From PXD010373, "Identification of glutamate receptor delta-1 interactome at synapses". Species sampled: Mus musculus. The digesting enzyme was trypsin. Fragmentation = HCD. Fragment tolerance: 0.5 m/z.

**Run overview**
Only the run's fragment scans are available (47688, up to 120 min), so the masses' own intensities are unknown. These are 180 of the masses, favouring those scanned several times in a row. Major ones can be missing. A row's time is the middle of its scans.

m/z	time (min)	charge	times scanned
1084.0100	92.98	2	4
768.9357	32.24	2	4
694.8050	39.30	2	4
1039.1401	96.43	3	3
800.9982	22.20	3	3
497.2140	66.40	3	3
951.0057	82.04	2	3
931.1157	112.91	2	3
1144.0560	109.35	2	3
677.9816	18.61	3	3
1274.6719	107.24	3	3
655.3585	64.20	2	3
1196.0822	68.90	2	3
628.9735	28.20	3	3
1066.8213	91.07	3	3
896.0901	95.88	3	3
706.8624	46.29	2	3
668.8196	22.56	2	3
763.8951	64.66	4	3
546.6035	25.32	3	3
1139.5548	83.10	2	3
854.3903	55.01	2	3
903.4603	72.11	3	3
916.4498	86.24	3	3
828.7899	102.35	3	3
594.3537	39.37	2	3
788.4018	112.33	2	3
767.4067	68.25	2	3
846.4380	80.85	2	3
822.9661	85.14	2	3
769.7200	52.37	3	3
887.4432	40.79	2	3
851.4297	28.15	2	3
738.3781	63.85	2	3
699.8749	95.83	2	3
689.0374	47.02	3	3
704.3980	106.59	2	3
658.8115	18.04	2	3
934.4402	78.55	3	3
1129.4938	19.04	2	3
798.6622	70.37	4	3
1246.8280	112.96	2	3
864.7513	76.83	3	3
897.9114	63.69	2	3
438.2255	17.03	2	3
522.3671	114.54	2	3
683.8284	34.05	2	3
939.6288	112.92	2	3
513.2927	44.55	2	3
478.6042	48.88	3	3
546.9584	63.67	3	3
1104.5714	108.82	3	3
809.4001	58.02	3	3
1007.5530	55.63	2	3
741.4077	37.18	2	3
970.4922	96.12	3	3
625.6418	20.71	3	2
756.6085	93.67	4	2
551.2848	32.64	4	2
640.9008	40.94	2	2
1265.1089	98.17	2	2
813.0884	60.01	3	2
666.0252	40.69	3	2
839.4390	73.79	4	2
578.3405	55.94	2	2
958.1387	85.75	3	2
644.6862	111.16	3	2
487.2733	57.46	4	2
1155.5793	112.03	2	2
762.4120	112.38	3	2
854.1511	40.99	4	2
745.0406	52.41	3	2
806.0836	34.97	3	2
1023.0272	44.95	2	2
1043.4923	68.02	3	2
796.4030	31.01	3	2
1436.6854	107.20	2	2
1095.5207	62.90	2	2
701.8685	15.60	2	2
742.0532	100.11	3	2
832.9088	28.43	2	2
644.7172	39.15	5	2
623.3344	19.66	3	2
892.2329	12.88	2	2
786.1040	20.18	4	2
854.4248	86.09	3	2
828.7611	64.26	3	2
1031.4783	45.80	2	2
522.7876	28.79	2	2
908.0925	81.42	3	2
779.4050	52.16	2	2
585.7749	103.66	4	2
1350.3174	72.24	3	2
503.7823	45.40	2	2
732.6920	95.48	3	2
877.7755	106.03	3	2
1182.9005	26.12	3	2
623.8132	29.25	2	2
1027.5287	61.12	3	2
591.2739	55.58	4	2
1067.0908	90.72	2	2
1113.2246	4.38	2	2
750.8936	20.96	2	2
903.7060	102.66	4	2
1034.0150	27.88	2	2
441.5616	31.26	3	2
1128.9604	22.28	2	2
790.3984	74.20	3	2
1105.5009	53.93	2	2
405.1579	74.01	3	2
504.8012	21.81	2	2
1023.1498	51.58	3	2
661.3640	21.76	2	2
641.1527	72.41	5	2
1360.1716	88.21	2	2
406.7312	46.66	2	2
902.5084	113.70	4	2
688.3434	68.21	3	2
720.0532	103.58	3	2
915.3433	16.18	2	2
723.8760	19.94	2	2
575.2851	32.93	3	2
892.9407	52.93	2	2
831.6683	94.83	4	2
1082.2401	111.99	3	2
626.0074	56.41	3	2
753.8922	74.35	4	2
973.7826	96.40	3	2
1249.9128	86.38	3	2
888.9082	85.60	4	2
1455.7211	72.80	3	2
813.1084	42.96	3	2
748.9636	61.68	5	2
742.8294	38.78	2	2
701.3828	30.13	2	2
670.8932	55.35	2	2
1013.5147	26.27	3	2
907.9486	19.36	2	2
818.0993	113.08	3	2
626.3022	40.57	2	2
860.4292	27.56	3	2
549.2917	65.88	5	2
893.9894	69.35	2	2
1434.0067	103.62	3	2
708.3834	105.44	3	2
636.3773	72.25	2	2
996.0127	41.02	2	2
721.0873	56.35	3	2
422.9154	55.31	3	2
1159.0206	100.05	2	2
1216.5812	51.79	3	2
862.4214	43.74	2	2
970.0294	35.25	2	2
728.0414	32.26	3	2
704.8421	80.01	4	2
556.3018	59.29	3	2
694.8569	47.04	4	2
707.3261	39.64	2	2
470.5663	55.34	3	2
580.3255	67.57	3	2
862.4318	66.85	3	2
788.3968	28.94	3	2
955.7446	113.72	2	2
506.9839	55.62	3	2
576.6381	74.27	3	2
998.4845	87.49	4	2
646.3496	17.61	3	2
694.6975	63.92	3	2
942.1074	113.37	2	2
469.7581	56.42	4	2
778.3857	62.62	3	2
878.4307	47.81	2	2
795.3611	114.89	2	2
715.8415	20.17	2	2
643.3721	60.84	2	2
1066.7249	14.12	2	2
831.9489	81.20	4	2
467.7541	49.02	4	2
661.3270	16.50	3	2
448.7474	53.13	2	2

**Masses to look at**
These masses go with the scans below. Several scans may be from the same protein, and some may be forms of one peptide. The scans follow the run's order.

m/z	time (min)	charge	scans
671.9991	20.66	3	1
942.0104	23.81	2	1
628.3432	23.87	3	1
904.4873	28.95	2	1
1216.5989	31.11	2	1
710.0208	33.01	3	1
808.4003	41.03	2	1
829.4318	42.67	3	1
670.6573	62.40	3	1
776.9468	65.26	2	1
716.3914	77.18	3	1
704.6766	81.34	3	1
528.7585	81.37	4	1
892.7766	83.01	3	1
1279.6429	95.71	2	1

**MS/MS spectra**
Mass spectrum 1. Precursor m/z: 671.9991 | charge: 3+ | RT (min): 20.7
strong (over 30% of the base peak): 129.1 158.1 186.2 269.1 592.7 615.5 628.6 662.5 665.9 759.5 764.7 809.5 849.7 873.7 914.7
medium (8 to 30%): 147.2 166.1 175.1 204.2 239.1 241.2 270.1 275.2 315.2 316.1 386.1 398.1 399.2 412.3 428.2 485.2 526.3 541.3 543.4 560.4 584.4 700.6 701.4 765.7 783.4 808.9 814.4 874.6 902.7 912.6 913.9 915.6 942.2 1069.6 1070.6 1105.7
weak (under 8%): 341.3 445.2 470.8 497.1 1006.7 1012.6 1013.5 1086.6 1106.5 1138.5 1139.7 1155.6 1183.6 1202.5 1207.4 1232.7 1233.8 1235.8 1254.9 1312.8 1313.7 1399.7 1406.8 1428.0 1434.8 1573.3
Assignment: MHEVSFQDKEKEHLTR (confidence 0.99)
From: Kinesin heavy chain isoform 5C (Kif5c, P28738)
Peaks accounted for: 158.1 is y1-NH3; 175.1 is y1; 241.2 is a2; 269.1 is b2; 386.1 is y9³⁺; 398.1 is b3; 497.1 is b4; 526.3 is y4; 584.4 is b5; 628.6 is y15³⁺; 665.9 is precursor-H2O³⁺; 759.5 is y12²⁺; 783.4 is y6; 808.9 is y13²⁺; 873.7 is y14²⁺; 912.6 is y7; 942.2 is y15²⁺; 1138.5 is y9-NH3; 1155.6 is y9

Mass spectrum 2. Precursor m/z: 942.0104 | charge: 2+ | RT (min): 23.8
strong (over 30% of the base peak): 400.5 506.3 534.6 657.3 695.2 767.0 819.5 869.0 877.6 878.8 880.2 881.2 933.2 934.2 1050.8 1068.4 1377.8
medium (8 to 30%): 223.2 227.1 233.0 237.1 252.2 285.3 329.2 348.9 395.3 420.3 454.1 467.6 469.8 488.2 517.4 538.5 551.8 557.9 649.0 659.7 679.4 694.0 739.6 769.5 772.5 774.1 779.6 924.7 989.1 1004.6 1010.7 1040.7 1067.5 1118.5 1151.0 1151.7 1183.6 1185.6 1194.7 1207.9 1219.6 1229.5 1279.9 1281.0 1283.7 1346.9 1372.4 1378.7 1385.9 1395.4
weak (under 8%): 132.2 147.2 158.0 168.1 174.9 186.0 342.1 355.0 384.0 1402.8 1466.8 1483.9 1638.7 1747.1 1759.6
Assignment: TNLAVHEDKNRVPYVK (confidence 0.90)
From: Kinesin heavy chain isoform 5C (Kif5c, P28738)
Peaks accounted for: 147.2 is y1; 329.2 is b3; 400.5 is b4; 506.3 is y4; 819.5 is b14²⁺; 869.0 is b15²⁺; 933.2 is precursor-H2O²⁺; 1118.5 is y9; 1377.8 is b12; 1378.7 is b12 iso1; 1466.8 is y12-NH3; 1483.9 is y12

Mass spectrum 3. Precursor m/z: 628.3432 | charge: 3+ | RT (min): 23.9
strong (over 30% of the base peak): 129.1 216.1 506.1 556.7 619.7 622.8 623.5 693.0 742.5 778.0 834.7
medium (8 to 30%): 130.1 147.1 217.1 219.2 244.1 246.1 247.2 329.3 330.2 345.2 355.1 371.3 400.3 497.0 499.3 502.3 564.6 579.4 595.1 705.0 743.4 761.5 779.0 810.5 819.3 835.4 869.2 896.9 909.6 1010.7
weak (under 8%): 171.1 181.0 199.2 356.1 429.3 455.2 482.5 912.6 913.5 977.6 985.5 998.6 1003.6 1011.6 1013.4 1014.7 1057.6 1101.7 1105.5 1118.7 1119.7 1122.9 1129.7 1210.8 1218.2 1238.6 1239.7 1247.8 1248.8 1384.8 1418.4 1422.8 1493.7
The same neutral mass as scan 2, in a different charge state and at about the same time. Recurring here: scan 2's b3, b4, b14²⁺, b15²⁺, y1 and y9.
Assignment: TNLAVHEDKNRVPYVK (confidence 0.99)
From: Kinesin heavy chain isoform 5C (Kif5c, P28738)
Peaks accounted for: 129.1 is y1-H2O; 147.1 is y1; 199.2 is b2-NH3; 216.1 is b2; 246.1 is y2; 329.3 is b3; 400.3 is b4; 499.3 is b5; 502.3 is y8²⁺; 556.7 is y14³⁺; 595.1 is y15³⁺; 622.8 is precursor-H2O³⁺; 693.0 is y11²⁺; 742.5 is y12²⁺; 761.5 is y6; 778.0 is y13²⁺; 810.5 is b14-H2O²⁺; 819.3 is b14²⁺; 834.7 is y14²⁺; 869.2 is b15²⁺; 1003.6 is y8; 1105.5 is b10-NH3; 1118.7 is y9; 1119.7 is y9 iso1; 1247.8 is y10; 1384.8 is y11

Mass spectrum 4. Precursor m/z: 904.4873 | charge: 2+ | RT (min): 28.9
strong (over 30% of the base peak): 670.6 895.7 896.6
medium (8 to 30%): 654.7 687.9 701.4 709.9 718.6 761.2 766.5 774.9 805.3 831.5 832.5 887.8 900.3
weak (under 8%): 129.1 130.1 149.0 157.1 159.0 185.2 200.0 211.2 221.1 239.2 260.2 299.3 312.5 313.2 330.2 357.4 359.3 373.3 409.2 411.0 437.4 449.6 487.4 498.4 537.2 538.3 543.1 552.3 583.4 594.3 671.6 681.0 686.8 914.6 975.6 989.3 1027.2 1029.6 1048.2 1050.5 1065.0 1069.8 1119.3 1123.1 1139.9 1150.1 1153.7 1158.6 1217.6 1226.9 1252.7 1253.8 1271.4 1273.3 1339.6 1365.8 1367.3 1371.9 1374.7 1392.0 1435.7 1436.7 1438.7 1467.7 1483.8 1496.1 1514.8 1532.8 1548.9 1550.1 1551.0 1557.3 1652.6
Assignment: QALNEIETRHNEIIK (confidence 0.98)
From: Syntaxin-1B (Stx1b, P61264)
Peaks accounted for: 129.1 is y1-H2O; 200.0 is b2; 260.2 is y2; 313.2 is b3; 373.3 is y3; 409.2 is b4-H2O; 538.3 is b5-H2O; 718.6 is b12²⁺; 774.9 is b13²⁺; 805.3 is y13²⁺; 831.5 is b14²⁺ or y14-H2O²⁺; 895.7 is precursor-H2O²⁺; 1252.7 is y10; 1435.7 is b12; 1436.7 is b12 iso1; 1548.9 is b13

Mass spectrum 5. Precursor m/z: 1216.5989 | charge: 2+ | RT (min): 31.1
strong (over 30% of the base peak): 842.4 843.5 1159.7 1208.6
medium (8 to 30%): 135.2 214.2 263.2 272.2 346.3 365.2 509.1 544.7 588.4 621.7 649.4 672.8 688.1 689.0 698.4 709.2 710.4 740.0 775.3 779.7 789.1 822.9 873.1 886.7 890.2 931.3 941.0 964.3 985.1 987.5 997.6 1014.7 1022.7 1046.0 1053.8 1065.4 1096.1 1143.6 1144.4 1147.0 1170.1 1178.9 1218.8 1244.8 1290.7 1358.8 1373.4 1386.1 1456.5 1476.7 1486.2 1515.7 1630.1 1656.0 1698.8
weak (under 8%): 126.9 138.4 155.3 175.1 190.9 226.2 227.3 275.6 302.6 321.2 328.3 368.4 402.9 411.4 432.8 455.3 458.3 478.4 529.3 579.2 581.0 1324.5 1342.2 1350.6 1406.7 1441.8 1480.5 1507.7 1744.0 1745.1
Assignment: SQEVEDKTRANEQLTDELAQK (confidence 0.90)
From: Kinesin heavy chain isoform 5C (Kif5c, P28738)
Peaks accounted for: 346.3 is y3; 588.4 is y5; 688.1 is b6; 873.1 is y15²⁺; 987.5 is b17²⁺; 1143.6 is b20²⁺; 1515.7 is b13 or y13

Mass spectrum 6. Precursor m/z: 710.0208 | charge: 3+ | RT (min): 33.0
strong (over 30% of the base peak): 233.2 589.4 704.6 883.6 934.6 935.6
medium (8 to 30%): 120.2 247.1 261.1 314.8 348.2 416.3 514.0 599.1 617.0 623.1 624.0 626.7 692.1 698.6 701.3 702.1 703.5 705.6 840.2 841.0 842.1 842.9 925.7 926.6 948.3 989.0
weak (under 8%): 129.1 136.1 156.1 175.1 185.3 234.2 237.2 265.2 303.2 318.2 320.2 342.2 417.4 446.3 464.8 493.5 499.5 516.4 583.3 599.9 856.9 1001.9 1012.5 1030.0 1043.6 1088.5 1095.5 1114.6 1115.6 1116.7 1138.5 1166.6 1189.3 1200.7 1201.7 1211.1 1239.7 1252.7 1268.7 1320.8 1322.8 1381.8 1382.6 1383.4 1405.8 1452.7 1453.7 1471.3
Assignment: FLGQNYYKEGPEGNDIRK (confidence 0.99)
From: AMP deaminase 3 (Ampd3, O08739)
Peaks accounted for: 120.2 is imm(F); 129.1 is y1-H2O; 136.1 is imm(Y); 233.2 is a2; 261.1 is b2; 303.2 is y2; 318.2 is b3; 416.3 is y3; 417.4 is y3 iso1; 446.3 is b4; 464.8 is y8²⁺; 493.5 is y9²⁺; 702.1 is y6; 703.5 is y12²⁺; 842.1 is y14²⁺; 856.9 is b15²⁺; 925.7 is y16-H2O²⁺ or y16-NH3²⁺; 934.6 is y16²⁺; 1114.6 is y10; 1115.6 is y10 iso1

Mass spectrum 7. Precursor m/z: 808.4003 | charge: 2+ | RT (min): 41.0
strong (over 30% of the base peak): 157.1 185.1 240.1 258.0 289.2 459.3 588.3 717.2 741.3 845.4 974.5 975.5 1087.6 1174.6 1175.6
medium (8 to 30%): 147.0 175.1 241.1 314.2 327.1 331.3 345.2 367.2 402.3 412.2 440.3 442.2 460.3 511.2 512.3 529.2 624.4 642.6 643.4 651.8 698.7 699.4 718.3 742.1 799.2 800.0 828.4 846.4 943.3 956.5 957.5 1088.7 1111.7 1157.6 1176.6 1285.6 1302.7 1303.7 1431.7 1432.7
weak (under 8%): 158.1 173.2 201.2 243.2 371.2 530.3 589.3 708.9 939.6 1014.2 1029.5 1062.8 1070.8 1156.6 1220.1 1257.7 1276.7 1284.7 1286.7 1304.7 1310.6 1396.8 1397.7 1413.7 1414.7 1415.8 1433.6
Assignment: AIEQSIEQEEGLNR (confidence 0.99)
From: Syntaxin-1B (Stx1b, P61264)
Peaks accounted for: 157.1 is a2 or y1-H2O; 175.1 is y1; 185.1 is b2; 289.2 is y2; 314.2 is b3; 402.3 is y3; 442.2 is b4; 459.3 is y4; 460.3 is y4 iso1; 511.2 is b5-H2O; 529.2 is b5; 530.3 is b5 iso1; 588.3 is y5; 589.3 is y5 iso1; 624.4 is b6-H2O; 651.8 is y11²⁺; 699.4 is y6-H2O; 717.2 is y6; 718.3 is y6 iso1; 828.4 is y7-NH3; 845.4 is y7; 846.4 is y7 iso1; 956.5 is y8-H2O; 974.5 is y8; 975.5 is y8 iso1; 1087.6 is y9; 1088.7 is y9 iso1; 1156.6 is y10-H2O; 1157.6 is b10 or y10-NH3; 1174.6 is y10; 1175.6 is y10 iso1; 1284.7 is y11-H2O; 1285.6 is y11-NH3; 1286.7 is y11-NH3 iso1; 1302.7 is y11; 1303.7 is y11 iso1; 1310.6 is b12-NH3; 1414.7 is y12-NH3; 1415.8 is y12-NH3 iso1; 1431.7 is y12

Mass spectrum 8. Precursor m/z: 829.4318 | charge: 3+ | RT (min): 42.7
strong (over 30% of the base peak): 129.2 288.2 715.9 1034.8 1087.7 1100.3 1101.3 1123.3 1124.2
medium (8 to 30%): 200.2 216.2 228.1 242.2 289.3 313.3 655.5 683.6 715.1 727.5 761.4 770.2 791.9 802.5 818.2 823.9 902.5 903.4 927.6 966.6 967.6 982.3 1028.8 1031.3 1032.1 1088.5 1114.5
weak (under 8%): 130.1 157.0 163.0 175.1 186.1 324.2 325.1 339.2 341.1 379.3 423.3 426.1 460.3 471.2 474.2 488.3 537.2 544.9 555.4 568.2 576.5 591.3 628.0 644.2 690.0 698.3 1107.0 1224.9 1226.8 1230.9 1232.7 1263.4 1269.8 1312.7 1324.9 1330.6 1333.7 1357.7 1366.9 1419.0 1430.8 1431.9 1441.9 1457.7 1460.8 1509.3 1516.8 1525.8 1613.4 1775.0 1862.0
Assignment: LKAIEQSIEQEEGLNRSSADLR (confidence 0.99)
From: Syntaxin-1B (Stx1b, P61264)
Peaks accounted for: 175.1 is y1; 242.2 is b2; 288.2 is y2; 313.3 is b3; 474.2 is y4; 544.9 is y10²⁺; 555.4 is b5; 655.5 is a6; 683.6 is b6; 791.9 is y21³⁺; 802.5 is y14²⁺; 902.5 is y16²⁺; 966.6 is y17²⁺; 1031.3 is y18²⁺; 1087.7 is y19²⁺; 1100.3 is b20²⁺; 1114.5 is y20-NH3²⁺ or y20-H2O²⁺; 1123.3 is y20²⁺; 1269.8 is b11; 1457.7 is y13-NH3

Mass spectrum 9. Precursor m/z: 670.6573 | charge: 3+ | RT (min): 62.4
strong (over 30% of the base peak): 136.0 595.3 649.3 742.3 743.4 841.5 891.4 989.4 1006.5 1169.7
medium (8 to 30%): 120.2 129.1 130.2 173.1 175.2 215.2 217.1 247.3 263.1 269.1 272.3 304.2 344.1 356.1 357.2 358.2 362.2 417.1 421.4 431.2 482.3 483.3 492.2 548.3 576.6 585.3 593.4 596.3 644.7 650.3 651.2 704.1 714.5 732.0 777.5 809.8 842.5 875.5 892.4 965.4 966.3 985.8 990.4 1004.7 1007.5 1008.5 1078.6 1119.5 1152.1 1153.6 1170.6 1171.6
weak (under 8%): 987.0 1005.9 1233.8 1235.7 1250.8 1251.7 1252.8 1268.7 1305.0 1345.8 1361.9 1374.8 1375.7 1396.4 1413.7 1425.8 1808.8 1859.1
Assignment: MHGGVLFVYDNQTMLER (confidence 0.99)
From: AMP deaminase 3 (Ampd3, O08739)
Peaks accounted for: 120.2 is imm(F); 136.0 is imm(Y); 175.2 is y1; 269.1 is b2; 304.2 is y2; 417.1 is y3; 421.4 is b8²⁺; 482.3 is b5; 548.3 is y4; 585.3 is y9²⁺; 595.3 is b6; 649.3 is y5; 650.3 is y5 iso1; 732.0 is b13²⁺; 742.3 is b7; 743.4 is b7 iso1; 777.5 is y6; 841.5 is b8; 842.5 is b8 iso1; 891.4 is y7; 892.4 is y7 iso1; 989.4 is y8-NH3; 990.4 is y8-NH3 iso1; 1004.7 is b9; 1005.9 is b9 iso1; 1006.5 is y8; 1007.5 is y8 iso1; 1119.5 is b10; 1169.7 is y9; 1170.6 is y9 iso1; 1233.8 is b11; 1250.8 is y10-H2O; 1251.7 is y10-NH3; 1268.7 is y10; 1361.9 is b12

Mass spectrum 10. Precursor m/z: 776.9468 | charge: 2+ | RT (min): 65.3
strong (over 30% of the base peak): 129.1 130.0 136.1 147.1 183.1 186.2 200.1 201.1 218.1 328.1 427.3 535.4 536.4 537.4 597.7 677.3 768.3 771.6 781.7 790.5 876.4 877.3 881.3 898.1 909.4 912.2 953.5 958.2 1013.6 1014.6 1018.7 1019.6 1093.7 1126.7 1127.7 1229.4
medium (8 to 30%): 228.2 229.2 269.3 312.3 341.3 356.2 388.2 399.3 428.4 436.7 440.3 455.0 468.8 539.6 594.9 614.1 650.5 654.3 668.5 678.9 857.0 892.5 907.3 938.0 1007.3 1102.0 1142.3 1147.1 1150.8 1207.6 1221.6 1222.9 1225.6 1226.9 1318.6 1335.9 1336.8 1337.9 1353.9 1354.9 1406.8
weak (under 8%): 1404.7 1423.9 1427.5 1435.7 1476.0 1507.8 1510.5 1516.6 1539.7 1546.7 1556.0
Assignment: AQQVIHIIDFGLAK (confidence 0.99)
From: Casein kinase I isoform gamma-3 (Csnk1g3, Q8C4X2)
Peaks accounted for: 129.1 is y1-H2O; 147.1 is y1; 183.1 is b2-NH3; 200.1 is b2; 218.1 is y2; 328.1 is b3; 388.2 is y4; 399.3 is a4; 427.3 is b4; 535.4 is y5; 650.5 is y6; 668.5 is b12²⁺ or y12-H2O²⁺; 677.3 is b6; 768.3 is precursor-H2O²⁺; 790.5 is b7; 876.4 is y8; 877.3 is y8 iso1; 1013.6 is y9; 1014.6 is y9 iso1; 1018.7 is b9; 1019.6 is b9 iso1; 1126.7 is y10; 1127.7 is y10 iso1; 1225.6 is y11; 1335.9 is b12; 1353.9 is y12; 1354.9 is y12 iso1; 1406.8 is b13

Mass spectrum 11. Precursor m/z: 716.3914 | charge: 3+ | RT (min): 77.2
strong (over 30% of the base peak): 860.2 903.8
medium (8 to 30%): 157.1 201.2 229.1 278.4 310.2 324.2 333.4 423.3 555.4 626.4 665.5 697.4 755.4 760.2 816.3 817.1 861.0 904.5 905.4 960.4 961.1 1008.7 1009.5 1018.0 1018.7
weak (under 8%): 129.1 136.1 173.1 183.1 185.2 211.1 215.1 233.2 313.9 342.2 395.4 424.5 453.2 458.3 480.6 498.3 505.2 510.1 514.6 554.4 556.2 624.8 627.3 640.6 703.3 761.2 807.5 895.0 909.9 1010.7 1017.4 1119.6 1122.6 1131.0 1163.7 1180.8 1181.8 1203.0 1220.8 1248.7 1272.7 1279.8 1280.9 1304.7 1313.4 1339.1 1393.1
Assignment: LDISSLNRPPSVIEAPPWR (confidence 0.99)
From: Stonin-2 (Ston2, Q8BZ60)
Peaks accounted for: 157.1 is y1-H2O; 201.2 is a2; 211.1 is b2-H2O; 229.1 is b2; 278.4 is y4²⁺; 313.9 is y5²⁺; 324.2 is b3-H2O; 342.2 is b3; 458.3 is y3; 498.3 is b5-H2O; 555.4 is y4; 556.2 is y4 iso1; 624.8 is y11²⁺; 626.4 is y5; 627.3 is y5 iso1; 755.4 is y6; 760.2 is y13²⁺; 807.5 is y14-H2O²⁺; 816.3 is y14²⁺; 860.2 is y15²⁺; 903.8 is y16²⁺; 960.4 is y17²⁺; 1008.7 is y18-H2O²⁺; 1163.7 is b11-NH3; 1180.8 is b11; 1181.8 is b11 iso1; 1248.7 is y11; 1279.8 is b12; 1280.9 is b12 iso1

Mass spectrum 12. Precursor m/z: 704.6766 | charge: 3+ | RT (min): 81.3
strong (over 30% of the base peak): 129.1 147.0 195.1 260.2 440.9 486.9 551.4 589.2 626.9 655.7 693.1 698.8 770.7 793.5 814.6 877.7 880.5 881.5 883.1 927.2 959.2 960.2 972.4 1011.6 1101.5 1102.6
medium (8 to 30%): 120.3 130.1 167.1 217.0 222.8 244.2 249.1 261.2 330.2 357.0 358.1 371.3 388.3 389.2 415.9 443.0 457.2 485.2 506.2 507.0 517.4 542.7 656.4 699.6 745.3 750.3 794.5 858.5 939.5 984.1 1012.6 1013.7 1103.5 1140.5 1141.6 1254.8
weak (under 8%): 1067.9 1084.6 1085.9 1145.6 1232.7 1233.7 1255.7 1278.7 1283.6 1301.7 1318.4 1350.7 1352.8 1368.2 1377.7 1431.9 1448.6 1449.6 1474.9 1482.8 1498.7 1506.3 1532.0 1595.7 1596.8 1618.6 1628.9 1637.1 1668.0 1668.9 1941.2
Assignment: FSLHEMLNEMSEFKELK (confidence 0.99)
From: AMP deaminase 3 (Ampd3, O08739)
Peaks accounted for: 129.1 is y1-H2O; 147.0 is y1; 195.1 is y3²⁺; 260.2 is y2; 330.2 is b3-H2O; 371.3 is y3-H2O; 389.2 is y3; 440.9 is y7²⁺; 485.2 is b4; 486.9 is b8²⁺; 506.2 is y8²⁺; 517.4 is y4; 551.4 is b9²⁺; 589.2 is y14³⁺; 626.9 is y15³⁺; 655.7 is y16³⁺; 698.8 is precursor-H2O³⁺; 745.3 is b6; 750.3 is y12²⁺; 793.5 is y6; 794.5 is y6 iso1; 814.6 is y13²⁺; 858.5 is b7; 880.5 is y7; 881.5 is y7 iso1; 883.1 is y14²⁺; 927.2 is b15²⁺; 939.5 is y15²⁺; 972.4 is b8; 1011.6 is y8; 1084.6 is b9-NH3; 1101.5 is b9; 1102.6 is b9 iso1; 1140.5 is y9; 1232.7 is b10; 1233.7 is b10 iso1; 1254.8 is y10; 1255.7 is y10 iso1; 1301.7 is b11-H2O; 1350.7 is y11-NH3; 1448.6 is b12; 1449.6 is b12 iso1; 1498.7 is y12; 1595.7 is b13; 1596.8 is b13 iso1

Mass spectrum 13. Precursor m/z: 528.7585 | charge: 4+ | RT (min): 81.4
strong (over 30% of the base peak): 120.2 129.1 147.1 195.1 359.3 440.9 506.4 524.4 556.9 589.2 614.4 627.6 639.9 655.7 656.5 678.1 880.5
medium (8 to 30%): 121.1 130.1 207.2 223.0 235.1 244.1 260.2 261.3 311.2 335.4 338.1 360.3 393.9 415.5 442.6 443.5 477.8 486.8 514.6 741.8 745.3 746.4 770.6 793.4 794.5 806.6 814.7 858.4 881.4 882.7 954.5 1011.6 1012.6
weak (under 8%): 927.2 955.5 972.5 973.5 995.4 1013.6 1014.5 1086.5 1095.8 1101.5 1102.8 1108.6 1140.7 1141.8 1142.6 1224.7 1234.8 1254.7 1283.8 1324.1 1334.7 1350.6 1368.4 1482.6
Same neutral mass as scan 12, at another charge and at about the same time. Recurring here: that scan's y7²⁺, y8, y8²⁺, y9, y10, y13²⁺, y14³⁺ and y16³⁺.
Assignment: FSLHEMLNEMSEFKELK (confidence 0.99)
From: AMP deaminase 3 (Ampd3, O08739)
Peaks accounted for: 120.2 is imm(F); 129.1 is y1-H2O; 147.1 is y1; 195.1 is y3²⁺; 207.2 is a2; 235.1 is b2; 260.2 is y2; 338.1 is y8³⁺; 440.9 is y7²⁺; 477.8 is b8-H2O²⁺; 486.8 is b8²⁺; 506.4 is y8²⁺; 524.4 is precursor-H2O⁴⁺; 589.2 is y14³⁺; 614.4 is b5; 627.6 is y10²⁺; 655.7 is y16³⁺; 745.3 is b6; 746.4 is b6 iso1; 793.4 is y6; 814.7 is y13²⁺; 858.4 is b7; 880.5 is y7; 881.4 is y7 iso1; 927.2 is b15²⁺; 954.5 is b8-H2O; 955.5 is b8-H2O iso1; 972.5 is b8; 1011.6 is y8; 1101.5 is b9; 1140.7 is y9; 1141.8 is y9 iso1; 1254.7 is y10; 1350.6 is y11-NH3

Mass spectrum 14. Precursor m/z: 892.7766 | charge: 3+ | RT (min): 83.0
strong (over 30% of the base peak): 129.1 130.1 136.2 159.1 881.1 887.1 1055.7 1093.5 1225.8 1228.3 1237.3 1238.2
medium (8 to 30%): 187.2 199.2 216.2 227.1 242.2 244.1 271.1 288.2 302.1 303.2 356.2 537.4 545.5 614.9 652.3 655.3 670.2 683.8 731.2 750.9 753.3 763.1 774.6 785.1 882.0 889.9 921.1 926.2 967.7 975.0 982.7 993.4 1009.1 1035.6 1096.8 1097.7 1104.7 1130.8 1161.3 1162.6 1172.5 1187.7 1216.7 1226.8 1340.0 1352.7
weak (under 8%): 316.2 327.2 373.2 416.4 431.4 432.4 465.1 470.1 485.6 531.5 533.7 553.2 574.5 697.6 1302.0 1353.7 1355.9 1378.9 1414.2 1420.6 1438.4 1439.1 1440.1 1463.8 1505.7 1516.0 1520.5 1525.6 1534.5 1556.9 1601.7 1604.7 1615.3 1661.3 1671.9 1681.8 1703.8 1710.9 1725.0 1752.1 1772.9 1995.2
Assignment: not identified

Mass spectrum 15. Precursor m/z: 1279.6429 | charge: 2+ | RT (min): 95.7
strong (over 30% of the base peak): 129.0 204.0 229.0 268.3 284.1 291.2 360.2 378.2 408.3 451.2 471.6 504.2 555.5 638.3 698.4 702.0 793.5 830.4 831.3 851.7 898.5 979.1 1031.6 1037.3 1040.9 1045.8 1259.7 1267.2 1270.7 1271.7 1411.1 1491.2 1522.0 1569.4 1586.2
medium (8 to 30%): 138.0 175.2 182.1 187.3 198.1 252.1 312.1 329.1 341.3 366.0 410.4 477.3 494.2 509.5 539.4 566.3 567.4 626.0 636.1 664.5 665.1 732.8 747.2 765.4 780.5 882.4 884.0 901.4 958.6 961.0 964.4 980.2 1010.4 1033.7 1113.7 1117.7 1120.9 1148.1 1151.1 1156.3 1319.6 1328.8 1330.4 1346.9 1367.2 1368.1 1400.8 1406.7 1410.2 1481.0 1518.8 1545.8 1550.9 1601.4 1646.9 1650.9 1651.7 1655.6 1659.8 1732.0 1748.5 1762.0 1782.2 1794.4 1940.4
Assignment: [Gln->pyro-Glu]-QIVKDVLEGYNGTIFAYGQTSSGK (confidence 0.99)
From: Kinesin heavy chain isoform 5C (Kif5c, P28738)
Peaks accounted for: 129.0 is y1-H2O; 204.0 is y2; 291.2 is y3; 378.2 is y4; 539.4 is a5; 567.4 is b5; 664.5 is y7; 898.5 is y9; 1259.7 is y12; 1270.7 is precursor-H2O²⁺; 1400.8 is b13; 1650.9 is y16; 1732.0 is b16

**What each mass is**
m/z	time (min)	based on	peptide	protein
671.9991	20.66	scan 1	MHEVSFQDKEKEHLTR	Kif5c
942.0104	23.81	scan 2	TNLAVHEDKNRVPYVK	Kif5c
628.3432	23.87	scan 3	TNLAVHEDKNRVPYVK	Kif5c
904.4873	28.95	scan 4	QALNEIETRHNEIIK	Stx1b
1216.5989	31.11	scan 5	SQEVEDKTRANEQLTDELAQK	Kif5c
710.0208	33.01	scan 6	FLGQNYYKEGPEGNDIRK	Ampd3
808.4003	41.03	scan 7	AIEQSIEQEEGLNR	Stx1b
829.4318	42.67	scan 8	LKAIEQSIEQEEGLNRSSADLR	Stx1b
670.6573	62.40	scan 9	MHGGVLFVYDNQTMLER	Ampd3
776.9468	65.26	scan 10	AQQVIHIIDFGLAK	Csnk1g3
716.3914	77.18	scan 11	LDISSLNRPPSVIEAPPWR	Ston2
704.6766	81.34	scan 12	FSLHEMLNEMSEFKELK	Ampd3
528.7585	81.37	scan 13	FSLHEMLNEMSEFKELK	Ampd3
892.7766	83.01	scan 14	unknown	-
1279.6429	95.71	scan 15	[Gln->pyro-Glu]-QIVKDVLEGYNGTIFAYGQTSSGK	Kif5c

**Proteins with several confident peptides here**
- Scans 1, 2, 3, 5 and 15: 4 peptides of Kinesin heavy chain isoform 5C (Kif5c, P28738). These scans cover residues 69-92, 152-167, 501-521 and 676-691 of its 956 residues.
- Scans 4, 7 and 8: 3 peptides of Syntaxin-1B (Stx1b, P61264). These scans cover residues 92-113 and 189-203 of its 288 residues.
- Scans 6, 9, 12 and 13: 3 peptides of AMP deaminase 3 (Ampd3, O08739). These scans cover residues 223-239, 284-300 and 713-730 of its 766 residues.